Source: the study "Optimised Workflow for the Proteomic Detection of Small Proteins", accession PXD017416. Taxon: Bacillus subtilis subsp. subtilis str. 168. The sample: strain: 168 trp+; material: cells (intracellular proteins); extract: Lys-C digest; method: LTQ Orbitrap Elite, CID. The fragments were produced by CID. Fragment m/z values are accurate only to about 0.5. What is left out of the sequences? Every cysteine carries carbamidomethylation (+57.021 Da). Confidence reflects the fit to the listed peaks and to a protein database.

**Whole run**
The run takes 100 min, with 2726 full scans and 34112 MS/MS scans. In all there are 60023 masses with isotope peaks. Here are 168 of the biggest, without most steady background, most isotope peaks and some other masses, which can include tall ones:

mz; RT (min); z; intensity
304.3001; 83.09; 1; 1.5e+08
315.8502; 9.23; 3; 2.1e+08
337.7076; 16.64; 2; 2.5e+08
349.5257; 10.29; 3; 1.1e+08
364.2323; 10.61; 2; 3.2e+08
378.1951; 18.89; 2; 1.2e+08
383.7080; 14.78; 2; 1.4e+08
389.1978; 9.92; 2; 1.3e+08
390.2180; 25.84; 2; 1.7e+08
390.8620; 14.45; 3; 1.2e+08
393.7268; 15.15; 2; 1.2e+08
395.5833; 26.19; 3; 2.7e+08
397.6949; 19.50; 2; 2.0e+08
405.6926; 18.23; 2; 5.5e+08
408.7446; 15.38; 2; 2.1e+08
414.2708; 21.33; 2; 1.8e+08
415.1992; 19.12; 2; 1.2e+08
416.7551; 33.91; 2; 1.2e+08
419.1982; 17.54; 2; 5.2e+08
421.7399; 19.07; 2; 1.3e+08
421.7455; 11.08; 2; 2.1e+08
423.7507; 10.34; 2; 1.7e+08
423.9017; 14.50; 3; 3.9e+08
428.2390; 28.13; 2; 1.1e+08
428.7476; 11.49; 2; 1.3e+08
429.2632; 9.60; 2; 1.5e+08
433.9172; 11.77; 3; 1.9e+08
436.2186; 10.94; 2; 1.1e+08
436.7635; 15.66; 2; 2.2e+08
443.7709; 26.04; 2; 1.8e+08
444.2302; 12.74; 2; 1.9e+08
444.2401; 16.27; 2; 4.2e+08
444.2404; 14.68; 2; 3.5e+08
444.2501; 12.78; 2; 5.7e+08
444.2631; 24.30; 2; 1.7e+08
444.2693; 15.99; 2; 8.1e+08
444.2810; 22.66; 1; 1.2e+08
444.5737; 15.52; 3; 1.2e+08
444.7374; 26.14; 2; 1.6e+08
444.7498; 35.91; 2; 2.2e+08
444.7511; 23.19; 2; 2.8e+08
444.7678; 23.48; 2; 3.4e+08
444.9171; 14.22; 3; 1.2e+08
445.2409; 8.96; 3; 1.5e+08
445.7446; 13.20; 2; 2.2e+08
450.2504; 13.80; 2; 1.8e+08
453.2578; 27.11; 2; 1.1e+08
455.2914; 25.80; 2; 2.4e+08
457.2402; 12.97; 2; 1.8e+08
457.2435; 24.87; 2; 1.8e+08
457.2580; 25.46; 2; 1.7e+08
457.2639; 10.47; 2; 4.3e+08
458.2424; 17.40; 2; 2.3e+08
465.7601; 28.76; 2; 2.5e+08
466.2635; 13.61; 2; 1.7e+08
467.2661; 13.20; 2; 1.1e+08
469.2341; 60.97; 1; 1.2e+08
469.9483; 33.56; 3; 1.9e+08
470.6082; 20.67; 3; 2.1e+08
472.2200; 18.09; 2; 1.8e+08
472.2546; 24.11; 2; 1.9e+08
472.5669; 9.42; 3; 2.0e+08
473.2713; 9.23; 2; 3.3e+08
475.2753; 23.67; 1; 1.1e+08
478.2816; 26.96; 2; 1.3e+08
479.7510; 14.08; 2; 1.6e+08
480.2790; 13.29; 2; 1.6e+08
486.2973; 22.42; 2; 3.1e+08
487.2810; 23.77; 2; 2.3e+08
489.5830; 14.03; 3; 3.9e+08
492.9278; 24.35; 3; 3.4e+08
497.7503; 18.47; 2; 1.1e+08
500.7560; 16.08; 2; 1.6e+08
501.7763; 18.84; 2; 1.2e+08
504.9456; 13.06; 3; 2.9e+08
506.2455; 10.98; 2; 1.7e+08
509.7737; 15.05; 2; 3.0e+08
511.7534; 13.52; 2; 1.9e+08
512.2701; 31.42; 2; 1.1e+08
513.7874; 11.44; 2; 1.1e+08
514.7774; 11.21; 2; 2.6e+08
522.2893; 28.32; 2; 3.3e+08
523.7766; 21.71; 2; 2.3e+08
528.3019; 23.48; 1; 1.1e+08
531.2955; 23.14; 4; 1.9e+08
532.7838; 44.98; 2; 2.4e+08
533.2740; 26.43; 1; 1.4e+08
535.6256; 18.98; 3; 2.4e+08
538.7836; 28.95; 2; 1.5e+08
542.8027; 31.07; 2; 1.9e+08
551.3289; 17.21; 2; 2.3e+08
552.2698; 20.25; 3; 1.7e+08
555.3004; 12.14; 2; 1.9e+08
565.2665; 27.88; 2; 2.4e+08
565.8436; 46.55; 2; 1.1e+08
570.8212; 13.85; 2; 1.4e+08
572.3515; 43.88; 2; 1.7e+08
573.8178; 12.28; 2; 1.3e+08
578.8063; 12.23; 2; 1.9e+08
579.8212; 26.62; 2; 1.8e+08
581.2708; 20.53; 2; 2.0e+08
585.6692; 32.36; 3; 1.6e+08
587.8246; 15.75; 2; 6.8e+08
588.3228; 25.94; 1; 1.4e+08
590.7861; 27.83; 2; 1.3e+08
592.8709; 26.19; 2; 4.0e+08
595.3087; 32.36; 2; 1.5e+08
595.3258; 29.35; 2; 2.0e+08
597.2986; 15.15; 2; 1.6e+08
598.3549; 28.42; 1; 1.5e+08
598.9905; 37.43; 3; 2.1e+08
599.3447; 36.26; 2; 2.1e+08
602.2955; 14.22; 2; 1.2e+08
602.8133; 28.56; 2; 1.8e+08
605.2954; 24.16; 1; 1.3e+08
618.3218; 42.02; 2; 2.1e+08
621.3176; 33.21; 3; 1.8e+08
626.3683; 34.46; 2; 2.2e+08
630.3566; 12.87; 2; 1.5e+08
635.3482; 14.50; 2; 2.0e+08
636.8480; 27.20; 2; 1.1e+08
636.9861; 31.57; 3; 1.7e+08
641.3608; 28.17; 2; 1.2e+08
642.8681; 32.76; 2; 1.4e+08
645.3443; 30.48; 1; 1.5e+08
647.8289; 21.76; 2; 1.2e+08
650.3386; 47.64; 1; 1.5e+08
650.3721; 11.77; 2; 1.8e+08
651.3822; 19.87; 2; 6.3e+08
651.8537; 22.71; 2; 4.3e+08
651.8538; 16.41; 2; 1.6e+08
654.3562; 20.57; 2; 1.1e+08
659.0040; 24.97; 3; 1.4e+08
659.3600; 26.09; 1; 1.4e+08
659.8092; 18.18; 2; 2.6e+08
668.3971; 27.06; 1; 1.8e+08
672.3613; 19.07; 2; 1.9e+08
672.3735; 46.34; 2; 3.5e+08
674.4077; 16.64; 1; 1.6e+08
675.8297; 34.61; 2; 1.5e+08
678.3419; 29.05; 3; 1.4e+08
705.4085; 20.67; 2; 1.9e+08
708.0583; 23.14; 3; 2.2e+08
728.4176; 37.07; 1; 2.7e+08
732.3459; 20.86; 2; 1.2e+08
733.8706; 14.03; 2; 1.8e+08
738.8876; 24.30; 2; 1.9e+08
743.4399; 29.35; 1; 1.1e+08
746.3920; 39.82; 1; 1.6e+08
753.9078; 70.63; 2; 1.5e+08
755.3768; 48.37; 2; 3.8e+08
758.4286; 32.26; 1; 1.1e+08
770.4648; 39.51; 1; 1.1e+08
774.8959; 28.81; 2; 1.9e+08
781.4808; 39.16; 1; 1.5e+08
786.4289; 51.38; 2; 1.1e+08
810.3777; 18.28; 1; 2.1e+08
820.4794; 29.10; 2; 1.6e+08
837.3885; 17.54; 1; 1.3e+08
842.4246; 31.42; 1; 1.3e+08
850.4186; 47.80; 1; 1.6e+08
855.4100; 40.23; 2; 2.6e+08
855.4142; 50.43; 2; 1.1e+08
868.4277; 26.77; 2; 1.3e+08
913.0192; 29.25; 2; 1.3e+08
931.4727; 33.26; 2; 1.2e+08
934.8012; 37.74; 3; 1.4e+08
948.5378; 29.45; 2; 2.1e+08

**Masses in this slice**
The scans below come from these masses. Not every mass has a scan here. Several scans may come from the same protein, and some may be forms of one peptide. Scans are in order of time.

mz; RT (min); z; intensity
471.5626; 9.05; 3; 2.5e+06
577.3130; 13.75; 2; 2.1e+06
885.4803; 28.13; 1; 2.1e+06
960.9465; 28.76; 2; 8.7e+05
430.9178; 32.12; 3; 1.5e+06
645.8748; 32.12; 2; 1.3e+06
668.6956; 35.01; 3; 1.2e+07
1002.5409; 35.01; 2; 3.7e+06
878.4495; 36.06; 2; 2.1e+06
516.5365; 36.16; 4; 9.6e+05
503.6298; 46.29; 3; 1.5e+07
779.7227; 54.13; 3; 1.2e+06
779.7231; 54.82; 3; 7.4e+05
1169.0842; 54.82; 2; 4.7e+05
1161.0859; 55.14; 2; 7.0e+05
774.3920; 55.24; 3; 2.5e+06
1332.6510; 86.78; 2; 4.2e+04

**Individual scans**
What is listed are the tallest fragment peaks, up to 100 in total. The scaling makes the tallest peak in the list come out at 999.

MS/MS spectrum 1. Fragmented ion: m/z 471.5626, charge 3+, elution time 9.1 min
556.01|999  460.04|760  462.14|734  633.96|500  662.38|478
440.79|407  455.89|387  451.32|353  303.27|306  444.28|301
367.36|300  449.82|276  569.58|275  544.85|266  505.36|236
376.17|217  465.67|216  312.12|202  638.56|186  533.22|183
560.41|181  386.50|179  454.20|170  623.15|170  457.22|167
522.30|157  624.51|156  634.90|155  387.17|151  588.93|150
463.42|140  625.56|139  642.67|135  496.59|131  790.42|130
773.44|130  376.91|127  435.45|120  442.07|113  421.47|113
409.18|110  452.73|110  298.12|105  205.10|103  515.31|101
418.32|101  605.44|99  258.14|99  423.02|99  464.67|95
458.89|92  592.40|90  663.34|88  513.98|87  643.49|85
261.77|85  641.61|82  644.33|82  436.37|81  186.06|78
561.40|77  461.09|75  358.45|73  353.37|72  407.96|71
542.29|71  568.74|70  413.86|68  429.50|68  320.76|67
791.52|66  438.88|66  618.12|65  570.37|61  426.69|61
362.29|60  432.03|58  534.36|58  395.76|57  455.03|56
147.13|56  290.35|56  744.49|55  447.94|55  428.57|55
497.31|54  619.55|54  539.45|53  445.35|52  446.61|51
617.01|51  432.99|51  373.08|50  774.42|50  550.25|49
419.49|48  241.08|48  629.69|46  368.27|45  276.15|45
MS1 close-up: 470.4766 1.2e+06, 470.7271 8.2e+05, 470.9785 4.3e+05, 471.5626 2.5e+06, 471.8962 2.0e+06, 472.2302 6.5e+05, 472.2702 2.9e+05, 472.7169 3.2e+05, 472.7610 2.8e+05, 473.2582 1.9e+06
Best hit: HRDLTQEEQEK (prob. 99%)
Peak labels:
m/z 147.13: y1
m/z 205.10: b3++
m/z 261.77: b4++
m/z 303.27: b5-H2O++
m/z 312.12: b5++
m/z 376.17: b6++
m/z 395.76: y6++
m/z 409.18: b3
m/z 440.79: b7++
m/z 465.67: parent-H2O+++
m/z 522.30: b4
m/z 533.22: y4
m/z 534.36: y4 13C
m/z 560.41: y9++ or b9-H2O++
m/z 569.58: b9++
m/z 623.15: b5
m/z 633.96: b10++
m/z 638.56: y10++
m/z 662.38: y5
m/z 663.34: y5 13C
m/z 790.42: y6
m/z 791.52: y6 13C

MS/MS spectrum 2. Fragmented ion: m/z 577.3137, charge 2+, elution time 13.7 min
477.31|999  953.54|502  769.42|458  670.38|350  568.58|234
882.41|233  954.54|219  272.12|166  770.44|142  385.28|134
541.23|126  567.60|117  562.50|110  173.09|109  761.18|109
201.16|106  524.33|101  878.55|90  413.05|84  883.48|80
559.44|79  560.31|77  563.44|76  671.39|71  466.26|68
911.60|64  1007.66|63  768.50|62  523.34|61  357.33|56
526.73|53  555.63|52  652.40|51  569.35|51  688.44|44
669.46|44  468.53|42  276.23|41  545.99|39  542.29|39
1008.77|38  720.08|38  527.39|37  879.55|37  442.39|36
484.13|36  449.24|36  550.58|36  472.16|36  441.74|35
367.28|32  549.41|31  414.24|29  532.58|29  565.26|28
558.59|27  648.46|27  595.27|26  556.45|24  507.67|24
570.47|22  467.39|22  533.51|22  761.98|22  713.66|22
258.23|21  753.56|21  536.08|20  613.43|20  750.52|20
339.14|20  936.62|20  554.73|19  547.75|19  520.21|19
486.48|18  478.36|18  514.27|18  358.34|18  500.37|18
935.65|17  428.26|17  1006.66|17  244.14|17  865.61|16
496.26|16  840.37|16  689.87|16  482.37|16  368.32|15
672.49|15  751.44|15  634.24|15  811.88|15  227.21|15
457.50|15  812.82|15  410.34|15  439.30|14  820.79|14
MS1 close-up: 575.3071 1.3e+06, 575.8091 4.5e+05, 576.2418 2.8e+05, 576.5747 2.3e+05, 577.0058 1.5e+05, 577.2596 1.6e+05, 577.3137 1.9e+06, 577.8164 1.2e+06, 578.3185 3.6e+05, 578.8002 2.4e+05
Best hit: TVALVQ[Deamidated]QHEK (prob. 98%)
Peak labels:
m/z 173.09: a2
m/z 201.16: b2
m/z 258.23: y2-H2O
m/z 272.12: b3
m/z 276.23: y2
m/z 357.33: a4
m/z 367.28: b4-H2O
m/z 385.28: b4
m/z 413.05: y3
m/z 414.24: y3 13C
m/z 441.74: y7++
m/z 466.26: b5-H2O
m/z 467.39: b5-H2O 13C
m/z 477.31: y8++
m/z 523.34: y4-H2O
m/z 524.33: y4-NH3
m/z 541.23: y4
m/z 542.29: y4 13C
m/z 568.58: parent-H2O++
m/z 613.43: b6
m/z 652.40: y5-H2O
m/z 670.38: y5
m/z 671.39: y5 13C
m/z 769.42: y6
m/z 770.44: y6 13C
m/z 878.55: b8
m/z 879.55: b8 13C
m/z 882.41: y7
m/z 883.48: y7 13C
m/z 953.54: y8
m/z 954.54: y8 13C
m/z 1007.66: b9
m/z 1008.77: b9 13C

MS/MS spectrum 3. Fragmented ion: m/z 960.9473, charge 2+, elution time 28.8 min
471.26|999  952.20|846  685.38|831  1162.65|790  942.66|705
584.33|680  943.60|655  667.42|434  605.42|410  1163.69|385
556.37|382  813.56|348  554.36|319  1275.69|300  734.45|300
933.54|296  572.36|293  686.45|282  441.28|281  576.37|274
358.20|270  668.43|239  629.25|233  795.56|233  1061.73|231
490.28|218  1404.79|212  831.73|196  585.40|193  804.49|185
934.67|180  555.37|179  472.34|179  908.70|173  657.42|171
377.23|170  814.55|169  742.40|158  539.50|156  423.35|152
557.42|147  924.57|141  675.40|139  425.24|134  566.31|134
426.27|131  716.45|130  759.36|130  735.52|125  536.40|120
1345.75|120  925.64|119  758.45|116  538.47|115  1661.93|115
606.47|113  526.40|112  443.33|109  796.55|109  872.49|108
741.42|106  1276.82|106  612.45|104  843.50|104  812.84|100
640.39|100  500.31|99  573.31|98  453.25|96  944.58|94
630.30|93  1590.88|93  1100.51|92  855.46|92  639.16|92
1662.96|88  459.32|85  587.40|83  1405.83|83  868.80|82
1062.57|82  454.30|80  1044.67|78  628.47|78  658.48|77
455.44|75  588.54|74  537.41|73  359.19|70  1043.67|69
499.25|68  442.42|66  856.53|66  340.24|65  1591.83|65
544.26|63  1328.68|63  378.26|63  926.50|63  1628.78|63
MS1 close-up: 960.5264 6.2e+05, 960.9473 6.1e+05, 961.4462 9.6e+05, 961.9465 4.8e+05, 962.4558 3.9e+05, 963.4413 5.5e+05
Best hit: QMAGEEITQEEVTQAQ[Deamidated]K (prob. 50%); or QMAGEEITQEEVTQ[Deamidated]AQK (prob. 45%)
Peak labels, assuming the first:
m/z 499.25: b5-H2O
m/z 500.31: b5-NH3
m/z 576.37: y5
m/z 628.47: b6-H2O
m/z 629.25: b6-NH3
m/z 630.30: b6-NH3 13C
m/z 657.42: y6-H2O
m/z 675.40: y6
m/z 741.42: b7-H2O
m/z 742.40: b7-NH3
m/z 759.36: b7
m/z 804.49: y7
m/z 831.73: y15++
m/z 843.50: b8-NH3
m/z 933.54: y8
m/z 934.67: y8 13C
m/z 952.20: parent-H2O++
m/z 1043.67: y9-H2O
m/z 1044.67: y9-NH3
m/z 1061.73: y9
m/z 1062.57: y9 13C
m/z 1100.51: b10-NH3
m/z 1162.65: y10
m/z 1163.69: y10 13C
m/z 1275.69: y11
m/z 1276.82: y11 13C
m/z 1328.68: b12-NH3
m/z 1345.75: b12
m/z 1404.79: y12
m/z 1405.83: y12 13C
m/z 1590.88: y14
m/z 1591.83: y14 13C
m/z 1628.78: b15-NH3
m/z 1661.93: y15
m/z 1662.96: y15 13C

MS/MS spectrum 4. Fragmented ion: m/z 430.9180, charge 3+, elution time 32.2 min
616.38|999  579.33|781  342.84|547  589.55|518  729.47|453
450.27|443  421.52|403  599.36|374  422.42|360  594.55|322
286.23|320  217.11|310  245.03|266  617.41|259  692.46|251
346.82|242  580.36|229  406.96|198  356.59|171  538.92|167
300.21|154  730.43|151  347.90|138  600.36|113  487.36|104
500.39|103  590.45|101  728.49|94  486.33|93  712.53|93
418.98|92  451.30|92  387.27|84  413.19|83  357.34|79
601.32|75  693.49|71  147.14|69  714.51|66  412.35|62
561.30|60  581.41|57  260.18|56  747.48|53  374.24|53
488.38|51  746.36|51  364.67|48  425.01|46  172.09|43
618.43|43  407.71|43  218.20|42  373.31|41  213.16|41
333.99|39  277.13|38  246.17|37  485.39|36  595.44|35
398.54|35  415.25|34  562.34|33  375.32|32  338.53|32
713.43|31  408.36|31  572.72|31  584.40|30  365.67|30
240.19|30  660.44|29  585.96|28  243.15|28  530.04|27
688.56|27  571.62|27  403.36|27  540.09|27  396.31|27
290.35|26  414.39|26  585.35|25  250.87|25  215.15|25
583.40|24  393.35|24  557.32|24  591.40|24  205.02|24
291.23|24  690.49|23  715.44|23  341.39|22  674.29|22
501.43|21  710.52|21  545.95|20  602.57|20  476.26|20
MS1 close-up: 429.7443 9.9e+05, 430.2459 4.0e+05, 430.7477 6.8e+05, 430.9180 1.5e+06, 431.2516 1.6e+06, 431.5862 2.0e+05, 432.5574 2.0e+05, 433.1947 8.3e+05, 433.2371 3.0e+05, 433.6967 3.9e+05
Best hit: LTREVLEGFVK (prob. 99%)
Peak labels:
m/z 147.14: y1
m/z 215.15: b2
m/z 300.21: b5++
m/z 346.82: y6++
m/z 356.59: b6++
m/z 421.52: b7++
m/z 450.27: y4
m/z 451.30: y4 13C
m/z 500.39: b4
m/z 501.43: b4 13C
m/z 538.92: y9++
m/z 579.33: y5
m/z 580.36: y5 13C
m/z 589.55: y10++
m/z 599.36: b5
m/z 600.36: b5 13C
m/z 692.46: y6
m/z 693.49: y6 13C
m/z 712.53: b6
m/z 713.43: b6 13C

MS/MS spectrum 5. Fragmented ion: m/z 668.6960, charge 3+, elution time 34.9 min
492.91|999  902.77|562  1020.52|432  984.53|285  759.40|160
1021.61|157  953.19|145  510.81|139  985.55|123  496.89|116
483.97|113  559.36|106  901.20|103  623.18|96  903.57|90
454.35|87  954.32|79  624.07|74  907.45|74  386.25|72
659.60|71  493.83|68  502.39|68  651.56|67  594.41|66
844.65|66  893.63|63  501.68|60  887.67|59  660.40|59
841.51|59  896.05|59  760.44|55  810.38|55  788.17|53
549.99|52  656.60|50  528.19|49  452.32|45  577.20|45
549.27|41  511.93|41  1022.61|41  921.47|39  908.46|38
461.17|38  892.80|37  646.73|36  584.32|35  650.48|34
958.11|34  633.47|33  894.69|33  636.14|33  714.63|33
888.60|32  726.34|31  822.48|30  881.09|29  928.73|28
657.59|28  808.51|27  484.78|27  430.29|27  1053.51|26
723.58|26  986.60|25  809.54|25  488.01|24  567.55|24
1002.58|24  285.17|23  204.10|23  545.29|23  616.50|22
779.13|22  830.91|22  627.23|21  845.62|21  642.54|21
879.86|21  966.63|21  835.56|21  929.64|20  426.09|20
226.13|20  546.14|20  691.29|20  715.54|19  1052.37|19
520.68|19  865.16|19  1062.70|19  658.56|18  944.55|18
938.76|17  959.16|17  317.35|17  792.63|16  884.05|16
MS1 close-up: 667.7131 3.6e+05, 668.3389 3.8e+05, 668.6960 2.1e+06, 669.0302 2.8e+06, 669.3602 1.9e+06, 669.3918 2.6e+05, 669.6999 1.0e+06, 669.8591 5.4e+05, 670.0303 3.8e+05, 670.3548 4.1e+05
Best hit: VTGQTHGPELPQSIELIGK (prob. 99%)
Peak labels:
m/z 204.10: y2
m/z 386.25: b4
m/z 430.29: y4
m/z 454.35: b9++
m/z 483.97: y9-H2O++
m/z 492.91: y9++
m/z 510.81: b10++
m/z 559.36: y5
m/z 623.18: b12++
m/z 759.40: y7 or y14++
m/z 901.20: b17++
m/z 902.77: y17++
m/z 907.45: b9
m/z 908.46: b9 13C
m/z 953.19: y18++
m/z 984.53: y9
m/z 985.55: y9 13C
m/z 1020.52: b10
m/z 1021.61: b10 13C

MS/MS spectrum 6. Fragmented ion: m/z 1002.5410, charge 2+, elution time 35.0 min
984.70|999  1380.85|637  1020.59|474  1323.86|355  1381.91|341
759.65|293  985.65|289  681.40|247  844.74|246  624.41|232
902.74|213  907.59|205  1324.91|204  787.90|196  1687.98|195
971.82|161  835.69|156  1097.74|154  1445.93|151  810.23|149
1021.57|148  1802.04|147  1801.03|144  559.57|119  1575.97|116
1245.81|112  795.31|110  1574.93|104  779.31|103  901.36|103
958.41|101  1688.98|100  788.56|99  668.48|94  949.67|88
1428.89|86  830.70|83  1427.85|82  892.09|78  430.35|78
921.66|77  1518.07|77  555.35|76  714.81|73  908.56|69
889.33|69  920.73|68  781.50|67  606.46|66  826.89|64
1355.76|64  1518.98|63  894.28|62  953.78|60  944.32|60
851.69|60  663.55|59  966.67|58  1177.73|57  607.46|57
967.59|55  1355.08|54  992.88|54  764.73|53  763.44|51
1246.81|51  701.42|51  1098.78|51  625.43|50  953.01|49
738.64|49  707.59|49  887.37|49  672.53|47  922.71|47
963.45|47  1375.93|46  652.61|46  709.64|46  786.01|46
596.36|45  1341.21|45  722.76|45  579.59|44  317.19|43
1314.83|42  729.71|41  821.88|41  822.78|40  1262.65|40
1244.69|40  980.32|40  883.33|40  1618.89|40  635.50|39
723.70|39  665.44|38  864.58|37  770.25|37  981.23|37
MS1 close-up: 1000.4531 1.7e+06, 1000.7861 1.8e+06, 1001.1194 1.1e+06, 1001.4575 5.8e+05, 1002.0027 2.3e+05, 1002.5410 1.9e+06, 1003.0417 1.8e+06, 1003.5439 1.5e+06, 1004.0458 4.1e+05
The same neutral mass as scan 5, at another charge and at about the same time. Recurring here: scan 5's b9, b10, b17++, y4, y9 and y17++.
Best hit: VTGQTHGPELPQSIELIGK (prob. 99%)
Peak labels:
m/z 317.19: y3
m/z 430.35: y4
m/z 559.57: y5 or b11++
m/z 596.36: a6
m/z 606.46: b6-H2O
m/z 624.41: b6
m/z 625.43: b6 13C
m/z 663.55: b7-H2O
m/z 672.53: y6
m/z 681.40: b7
m/z 759.65: y7 or y14++
m/z 787.90: b15++
m/z 810.23: y15++
m/z 844.74: b16++
m/z 901.36: b17++
m/z 902.74: y17++
m/z 907.59: b9
m/z 908.56: b9 13C
m/z 966.67: y9-H2O
m/z 984.70: y9
m/z 985.65: y9 13C
m/z 1020.59: b10
m/z 1021.57: b10 13C
m/z 1097.74: y10
m/z 1098.78: y10 13C
m/z 1245.81: b12
m/z 1246.81: b12 13C
m/z 1314.83: b13-H2O
m/z 1323.86: y12
m/z 1324.91: y12 13C
m/z 1380.85: y13
m/z 1381.91: y13 13C
m/z 1427.85: b14-H2O
m/z 1428.89: b14-NH3
m/z 1445.93: b14
m/z 1518.07: y14
m/z 1518.98: y14 13C
m/z 1574.93: b15
m/z 1575.97: b15 13C
m/z 1618.89: y15
m/z 1687.98: b16
m/z 1688.98: b16 13C
m/z 1801.03: b17
m/z 1802.04: b17 13C

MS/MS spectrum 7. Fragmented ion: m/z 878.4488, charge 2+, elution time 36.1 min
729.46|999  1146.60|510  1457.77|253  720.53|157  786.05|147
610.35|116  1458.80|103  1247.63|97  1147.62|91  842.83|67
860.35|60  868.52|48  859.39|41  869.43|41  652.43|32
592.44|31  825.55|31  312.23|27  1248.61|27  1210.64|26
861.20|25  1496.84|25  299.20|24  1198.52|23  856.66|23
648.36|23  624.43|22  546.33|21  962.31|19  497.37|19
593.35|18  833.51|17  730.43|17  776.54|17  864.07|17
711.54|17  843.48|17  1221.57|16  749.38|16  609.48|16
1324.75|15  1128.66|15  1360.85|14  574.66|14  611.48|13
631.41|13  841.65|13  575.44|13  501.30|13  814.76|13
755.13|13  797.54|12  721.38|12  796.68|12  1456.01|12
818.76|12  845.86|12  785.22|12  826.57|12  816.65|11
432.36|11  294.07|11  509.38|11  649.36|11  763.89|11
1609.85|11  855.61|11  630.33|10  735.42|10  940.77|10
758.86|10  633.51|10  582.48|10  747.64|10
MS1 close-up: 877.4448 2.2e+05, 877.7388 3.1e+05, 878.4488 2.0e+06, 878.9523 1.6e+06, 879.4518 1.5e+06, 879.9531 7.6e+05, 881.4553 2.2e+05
Best hit: GQIPLTPSGEMVNGDIK (prob. 99%)
Peak labels:
m/z 299.20: b3
m/z 546.33: y5
m/z 592.44: b6-H2O
m/z 610.35: b6
m/z 611.48: b6 13C
m/z 624.43: y12++
m/z 720.53: y14-H2O++
m/z 729.46: y14++
m/z 786.05: y15++
m/z 1146.60: y11
m/z 1147.62: y11 13C
m/z 1210.64: b12
m/z 1247.63: y12
m/z 1248.61: y12 13C
m/z 1457.77: y14
m/z 1458.80: y14 13C
m/z 1496.84: b15

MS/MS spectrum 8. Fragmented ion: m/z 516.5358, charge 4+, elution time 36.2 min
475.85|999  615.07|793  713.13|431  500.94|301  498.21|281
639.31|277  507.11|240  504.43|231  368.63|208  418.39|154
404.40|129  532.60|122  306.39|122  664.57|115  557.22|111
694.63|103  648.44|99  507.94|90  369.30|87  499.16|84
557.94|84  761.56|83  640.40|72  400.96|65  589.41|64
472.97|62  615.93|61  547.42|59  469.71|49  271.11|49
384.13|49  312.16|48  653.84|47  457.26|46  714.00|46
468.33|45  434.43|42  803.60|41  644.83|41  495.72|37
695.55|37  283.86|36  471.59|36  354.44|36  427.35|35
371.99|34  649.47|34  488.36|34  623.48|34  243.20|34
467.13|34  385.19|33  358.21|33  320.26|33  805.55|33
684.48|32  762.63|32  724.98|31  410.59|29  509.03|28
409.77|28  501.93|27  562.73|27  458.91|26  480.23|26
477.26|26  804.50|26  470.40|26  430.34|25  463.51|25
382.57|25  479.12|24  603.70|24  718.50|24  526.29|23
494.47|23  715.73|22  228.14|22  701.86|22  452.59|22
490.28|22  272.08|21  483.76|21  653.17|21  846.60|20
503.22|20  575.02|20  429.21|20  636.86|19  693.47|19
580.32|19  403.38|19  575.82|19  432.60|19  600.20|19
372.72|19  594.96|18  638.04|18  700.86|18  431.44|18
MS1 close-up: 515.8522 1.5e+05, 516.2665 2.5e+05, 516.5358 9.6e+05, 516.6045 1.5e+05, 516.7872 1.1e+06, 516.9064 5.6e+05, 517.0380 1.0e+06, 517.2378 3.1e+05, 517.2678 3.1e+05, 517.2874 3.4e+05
Best hit: AGHPYIPVDLSIPSERIAK (prob. 99%)
Peak labels:
m/z 368.63: b7++
m/z 418.39: b8++
m/z 475.85: b9++ or y13+++
m/z 498.21: a5
m/z 500.94: y9++
m/z 526.29: b5
m/z 532.60: b10++
m/z 557.22: y10++
m/z 615.07: y11++
m/z 639.31: b6
m/z 640.40: b6 13C
m/z 664.57: y12++
m/z 713.13: y13++

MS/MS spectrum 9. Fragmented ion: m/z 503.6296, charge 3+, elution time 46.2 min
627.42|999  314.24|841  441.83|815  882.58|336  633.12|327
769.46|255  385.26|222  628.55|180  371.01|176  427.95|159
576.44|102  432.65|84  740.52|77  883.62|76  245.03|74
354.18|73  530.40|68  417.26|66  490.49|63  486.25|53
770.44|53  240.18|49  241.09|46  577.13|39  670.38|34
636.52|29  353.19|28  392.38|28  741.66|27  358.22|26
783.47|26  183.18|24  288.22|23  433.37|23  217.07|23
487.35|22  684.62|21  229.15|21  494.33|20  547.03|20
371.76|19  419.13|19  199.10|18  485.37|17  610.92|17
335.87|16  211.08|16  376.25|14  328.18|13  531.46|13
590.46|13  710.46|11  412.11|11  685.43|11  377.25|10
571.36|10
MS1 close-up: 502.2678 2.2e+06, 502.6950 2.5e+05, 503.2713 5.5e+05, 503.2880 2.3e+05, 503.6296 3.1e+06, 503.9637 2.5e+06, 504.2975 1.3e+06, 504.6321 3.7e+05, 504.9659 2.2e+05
Best hit: RELALSVLETHLK (prob. 50%)
Peak labels:
m/z 314.24: y5++
m/z 371.01: y6++ or y10+++
m/z 385.26: b7++
m/z 432.65: b8-H2O++
m/z 441.83: b8++
m/z 627.42: y5
m/z 628.55: y5 13C
m/z 670.38: b6
m/z 740.52: y6
m/z 741.66: y6 13C
m/z 769.46: b7
m/z 770.44: b7 13C
m/z 882.58: b8
m/z 883.62: b8 13C

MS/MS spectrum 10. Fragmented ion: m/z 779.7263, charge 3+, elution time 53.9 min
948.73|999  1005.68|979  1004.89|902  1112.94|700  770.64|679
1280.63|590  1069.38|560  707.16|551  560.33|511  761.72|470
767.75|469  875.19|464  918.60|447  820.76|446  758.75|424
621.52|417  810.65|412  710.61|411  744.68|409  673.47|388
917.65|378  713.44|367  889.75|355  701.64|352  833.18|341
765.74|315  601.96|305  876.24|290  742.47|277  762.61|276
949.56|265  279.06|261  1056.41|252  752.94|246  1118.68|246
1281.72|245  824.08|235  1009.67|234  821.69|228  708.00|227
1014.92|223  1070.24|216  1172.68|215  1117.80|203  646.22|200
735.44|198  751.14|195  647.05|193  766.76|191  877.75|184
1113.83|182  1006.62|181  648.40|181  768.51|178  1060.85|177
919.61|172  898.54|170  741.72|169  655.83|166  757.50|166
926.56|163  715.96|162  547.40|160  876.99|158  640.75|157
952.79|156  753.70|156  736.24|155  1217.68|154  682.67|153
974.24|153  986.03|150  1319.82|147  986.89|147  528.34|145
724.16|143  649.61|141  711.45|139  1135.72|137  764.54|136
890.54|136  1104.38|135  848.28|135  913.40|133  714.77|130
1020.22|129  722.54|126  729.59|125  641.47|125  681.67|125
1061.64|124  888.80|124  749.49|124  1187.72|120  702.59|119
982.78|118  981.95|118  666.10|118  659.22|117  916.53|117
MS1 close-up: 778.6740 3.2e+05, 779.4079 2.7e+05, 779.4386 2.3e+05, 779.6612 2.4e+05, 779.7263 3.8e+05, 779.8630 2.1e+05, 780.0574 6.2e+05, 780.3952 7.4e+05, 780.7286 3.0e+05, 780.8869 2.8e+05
Best hit: ISQLM[Oxidation]EAEQRMSMLIGELNK (prob. 99%)
Peak labels:
m/z 560.33: y5
m/z 601.96: b10++
m/z 673.47: y6
m/z 710.61: y12++
m/z 713.44: y18+++
m/z 810.65: y14++
m/z 833.18: b14++
m/z 875.19: y15++
m/z 889.75: b15++
m/z 917.65: y8
m/z 948.73: y16++
m/z 982.78: b17++
m/z 1004.89: y9 or y17++
m/z 1069.38: y18++
m/z 1112.94: y19++
m/z 1135.72: y10

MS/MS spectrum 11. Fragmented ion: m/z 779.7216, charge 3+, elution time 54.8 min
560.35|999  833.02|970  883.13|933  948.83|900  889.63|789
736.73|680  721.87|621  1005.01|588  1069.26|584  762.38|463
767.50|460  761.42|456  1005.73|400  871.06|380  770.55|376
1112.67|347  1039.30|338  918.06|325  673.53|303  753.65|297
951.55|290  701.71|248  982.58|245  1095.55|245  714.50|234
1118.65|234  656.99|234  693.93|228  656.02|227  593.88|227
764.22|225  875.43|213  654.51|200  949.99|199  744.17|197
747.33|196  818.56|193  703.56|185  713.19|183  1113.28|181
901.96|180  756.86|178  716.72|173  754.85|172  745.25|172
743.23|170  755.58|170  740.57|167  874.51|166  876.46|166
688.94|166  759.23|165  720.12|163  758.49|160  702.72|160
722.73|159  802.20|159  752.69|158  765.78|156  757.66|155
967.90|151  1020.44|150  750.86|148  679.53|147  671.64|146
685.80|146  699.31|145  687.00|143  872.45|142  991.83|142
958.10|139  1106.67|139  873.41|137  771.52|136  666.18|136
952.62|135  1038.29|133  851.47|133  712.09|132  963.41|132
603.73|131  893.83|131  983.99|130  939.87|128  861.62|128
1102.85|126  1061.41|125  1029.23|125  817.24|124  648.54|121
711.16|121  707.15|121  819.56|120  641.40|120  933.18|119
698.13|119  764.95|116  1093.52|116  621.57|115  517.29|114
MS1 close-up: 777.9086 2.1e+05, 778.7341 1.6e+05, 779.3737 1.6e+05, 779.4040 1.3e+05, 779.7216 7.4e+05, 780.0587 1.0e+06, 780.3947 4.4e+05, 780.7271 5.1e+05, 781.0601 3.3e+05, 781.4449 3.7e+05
The same precursor as scan 10. A modification may sit on another residue here, which would move the fragments between the two sites. Recurring here: that scan's b14++, b15++, b17++, y5, y6, y16++, y18++ and y19++.
Best hit: ISQLMEAEQRMSM[Oxidation]LIGELNK (prob. 95%)
Peak labels:
m/z 560.35: y5
m/z 593.88: b10++
m/z 654.51: y11++
m/z 673.53: y6
m/z 818.56: y14++
m/z 833.02: b14++
m/z 883.13: y15++
m/z 889.63: b15++
m/z 918.06: b16++
m/z 948.83: y16++
m/z 982.58: b17++
m/z 1005.01: y17++
m/z 1020.44: y9
m/z 1039.30: b18++
m/z 1069.26: y18++
m/z 1112.67: y19++

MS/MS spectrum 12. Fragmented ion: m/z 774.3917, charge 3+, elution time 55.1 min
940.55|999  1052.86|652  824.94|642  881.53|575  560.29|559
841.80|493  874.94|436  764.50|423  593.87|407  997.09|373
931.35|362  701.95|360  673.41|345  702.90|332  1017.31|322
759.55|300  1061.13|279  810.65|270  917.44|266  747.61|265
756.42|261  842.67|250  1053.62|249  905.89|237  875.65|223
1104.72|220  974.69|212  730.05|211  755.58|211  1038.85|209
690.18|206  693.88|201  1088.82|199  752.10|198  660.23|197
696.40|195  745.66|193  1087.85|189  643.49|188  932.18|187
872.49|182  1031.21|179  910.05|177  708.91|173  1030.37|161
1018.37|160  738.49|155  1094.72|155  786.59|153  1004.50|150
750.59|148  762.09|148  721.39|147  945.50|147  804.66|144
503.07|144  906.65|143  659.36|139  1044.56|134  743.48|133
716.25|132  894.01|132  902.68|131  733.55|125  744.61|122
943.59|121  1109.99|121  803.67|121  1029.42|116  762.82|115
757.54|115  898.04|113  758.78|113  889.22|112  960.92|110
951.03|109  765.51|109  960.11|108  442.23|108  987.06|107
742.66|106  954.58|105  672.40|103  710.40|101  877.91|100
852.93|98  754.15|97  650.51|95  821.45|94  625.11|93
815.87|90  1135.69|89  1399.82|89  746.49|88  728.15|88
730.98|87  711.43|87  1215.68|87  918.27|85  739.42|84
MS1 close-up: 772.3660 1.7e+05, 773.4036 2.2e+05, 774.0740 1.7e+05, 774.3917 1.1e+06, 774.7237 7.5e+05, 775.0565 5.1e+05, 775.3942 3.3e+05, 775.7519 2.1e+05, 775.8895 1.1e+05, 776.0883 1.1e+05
Compared with scan 11, this peptide measures about 15.99 Da lighter. Recurring here: scan 11's b10++, y5 and y6. Moved by the same mass, divided by the ion's charge: scan 11's b14++ to 824.94, b15++ to 881.53, b16++ to 910.05, b17++ to 974.69, b18++ to 1031.21.
Best hit: ISQLMEAEQRMSMLIGELNK (prob. 99%)
Peak labels:
m/z 442.23: b4
m/z 503.07: y4 or y9++
m/z 560.29: y5
m/z 593.87: b10++
m/z 659.36: b11++
m/z 673.41: y6
m/z 710.40: y12++
m/z 759.55: b13-H2O++
m/z 786.59: y7
m/z 810.65: y14++
m/z 824.94: b14++
m/z 874.94: y15++
m/z 881.53: b15++
m/z 910.05: b16++
m/z 917.44: y8
m/z 918.27: y8 13C
m/z 940.55: y16++
m/z 974.69: b17++
m/z 997.09: y17++
m/z 1004.50: y9
m/z 1030.37: b9
m/z 1031.21: b18++
m/z 1061.13: y18++
m/z 1104.72: y19++
m/z 1135.69: y10

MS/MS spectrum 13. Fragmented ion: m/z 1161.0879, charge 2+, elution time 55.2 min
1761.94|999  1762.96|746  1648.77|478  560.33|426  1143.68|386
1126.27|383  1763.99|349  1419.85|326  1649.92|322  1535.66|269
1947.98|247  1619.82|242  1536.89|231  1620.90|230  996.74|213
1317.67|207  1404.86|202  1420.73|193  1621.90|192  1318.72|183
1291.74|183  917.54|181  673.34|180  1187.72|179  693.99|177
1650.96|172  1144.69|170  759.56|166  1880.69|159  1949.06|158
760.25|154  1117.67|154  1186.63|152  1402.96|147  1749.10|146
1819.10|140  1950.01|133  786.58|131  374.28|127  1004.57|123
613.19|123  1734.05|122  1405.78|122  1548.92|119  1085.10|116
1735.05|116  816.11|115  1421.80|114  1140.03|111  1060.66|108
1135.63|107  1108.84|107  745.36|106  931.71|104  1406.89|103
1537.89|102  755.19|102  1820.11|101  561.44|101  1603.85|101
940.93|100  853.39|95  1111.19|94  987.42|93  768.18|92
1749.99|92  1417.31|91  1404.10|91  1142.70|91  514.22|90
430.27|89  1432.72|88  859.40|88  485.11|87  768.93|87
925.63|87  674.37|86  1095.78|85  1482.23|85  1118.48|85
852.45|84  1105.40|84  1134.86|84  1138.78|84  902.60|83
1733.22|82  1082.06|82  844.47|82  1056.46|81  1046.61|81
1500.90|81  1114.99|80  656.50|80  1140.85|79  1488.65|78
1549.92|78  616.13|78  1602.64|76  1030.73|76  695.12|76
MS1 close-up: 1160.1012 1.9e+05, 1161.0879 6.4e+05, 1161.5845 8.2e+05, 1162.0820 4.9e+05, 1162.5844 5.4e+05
Same neutral mass as scan 12, at another charge and at about the same time. Recurring here: scan 12's y5, y6, y7, y8, y9 and y10.
Best hit: ISQLMEAEQRMSMLIGELNK (prob. 99%)
Peak labels:
m/z 374.28: y3
m/z 560.33: y5
m/z 561.44: y5 13C
m/z 656.50: y6-NH3
m/z 673.34: y6
m/z 745.36: a7
m/z 786.58: y7
m/z 902.60: b8
m/z 917.54: y8
m/z 1004.57: y9
m/z 1135.63: y10
m/z 1186.63: b10
m/z 1291.74: y11
m/z 1317.67: b11
m/z 1318.72: b11 13C
m/z 1419.85: y12
m/z 1420.73: y12 13C
m/z 1535.66: b13
m/z 1548.92: y13
m/z 1549.92: y13 13C
m/z 1619.82: y14
m/z 1620.90: y14 13C
m/z 1648.77: b14
m/z 1649.92: b14 13C
m/z 1761.94: b15
m/z 1762.96: b15 13C
m/z 1947.98: b17
m/z 1949.06: b17 13C

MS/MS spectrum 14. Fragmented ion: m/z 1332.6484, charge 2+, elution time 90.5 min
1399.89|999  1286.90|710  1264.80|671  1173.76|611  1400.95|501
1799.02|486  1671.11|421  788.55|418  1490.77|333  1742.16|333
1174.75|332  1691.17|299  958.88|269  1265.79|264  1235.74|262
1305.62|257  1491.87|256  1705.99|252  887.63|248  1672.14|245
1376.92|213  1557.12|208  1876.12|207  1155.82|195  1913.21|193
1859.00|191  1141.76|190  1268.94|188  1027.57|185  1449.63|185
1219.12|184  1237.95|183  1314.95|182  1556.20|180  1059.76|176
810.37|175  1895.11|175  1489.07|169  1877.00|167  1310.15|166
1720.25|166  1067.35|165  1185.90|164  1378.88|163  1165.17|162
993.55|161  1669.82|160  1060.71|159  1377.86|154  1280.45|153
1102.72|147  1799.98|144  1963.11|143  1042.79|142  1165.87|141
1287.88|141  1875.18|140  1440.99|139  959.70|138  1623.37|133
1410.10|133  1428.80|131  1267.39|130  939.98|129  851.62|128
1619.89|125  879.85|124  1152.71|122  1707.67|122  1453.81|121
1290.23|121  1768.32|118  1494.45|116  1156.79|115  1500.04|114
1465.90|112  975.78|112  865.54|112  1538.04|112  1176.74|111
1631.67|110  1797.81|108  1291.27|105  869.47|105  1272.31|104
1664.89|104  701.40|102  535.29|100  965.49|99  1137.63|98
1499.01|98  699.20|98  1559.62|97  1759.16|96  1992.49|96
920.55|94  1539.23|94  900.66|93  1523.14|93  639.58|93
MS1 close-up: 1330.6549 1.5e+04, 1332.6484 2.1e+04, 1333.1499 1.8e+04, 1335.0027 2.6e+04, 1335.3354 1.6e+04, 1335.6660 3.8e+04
Best hit: unidentified

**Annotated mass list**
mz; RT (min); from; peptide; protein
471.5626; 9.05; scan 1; HRDLTQEEQEK; gltX
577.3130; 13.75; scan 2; TVALVQ[Deamidated]QHEK; yheA
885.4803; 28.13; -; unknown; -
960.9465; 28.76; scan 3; QMAGEEITQEEVTQAQ[Deamidated]K (site uncertain); yheA
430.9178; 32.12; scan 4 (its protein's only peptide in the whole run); LTREVLEGFVK; yhcF (rests on one peptide)
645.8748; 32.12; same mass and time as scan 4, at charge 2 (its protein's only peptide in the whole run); LTREVLEGFVK; yhcF (rests on one peptide)
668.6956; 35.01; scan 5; VTGQTHGPELPQSIELIGK; gltX
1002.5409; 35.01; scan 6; VTGQTHGPELPQSIELIGK; gltX
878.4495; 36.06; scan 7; GQIPLTPSGEMVNGDIK; ridA
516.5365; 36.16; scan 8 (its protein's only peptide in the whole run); AGHPYIPVDLSIPSERIAK; dltA (rests on one peptide)
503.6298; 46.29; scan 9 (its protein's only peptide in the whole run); RELALSVLETHLK (uncertain); PLP-dependent aminotransferase family protein (A0A8I2B5J6), if the peptide is right (rests on one peptide)
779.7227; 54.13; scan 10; ISQLM[Oxidation]EAEQRMSMLIGELNK; yheA
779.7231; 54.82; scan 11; ISQLMEAEQRMSM[Oxidation]LIGELNK; yheA
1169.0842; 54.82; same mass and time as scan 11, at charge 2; ISQLMEAEQRMSM[Oxidation]LIGELNK; yheA
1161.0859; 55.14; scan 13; ISQLMEAEQRMSMLIGELNK; yheA
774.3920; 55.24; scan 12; ISQLMEAEQRMSMLIGELNK; yheA
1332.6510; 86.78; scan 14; unknown; -

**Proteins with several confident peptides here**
- Scans 1, 5 and 6: 2 peptides of Glutamate--tRNA ligase (gltX, P22250). These scans cover residues 135-145 and 455-473 of its 483 residues.
- Scans 2, 3, 10, 11, 12 and 13: 3 peptides of UPF0342 protein YheA (yheA, O07542). These scans cover residues 56-102 of its 117 residues.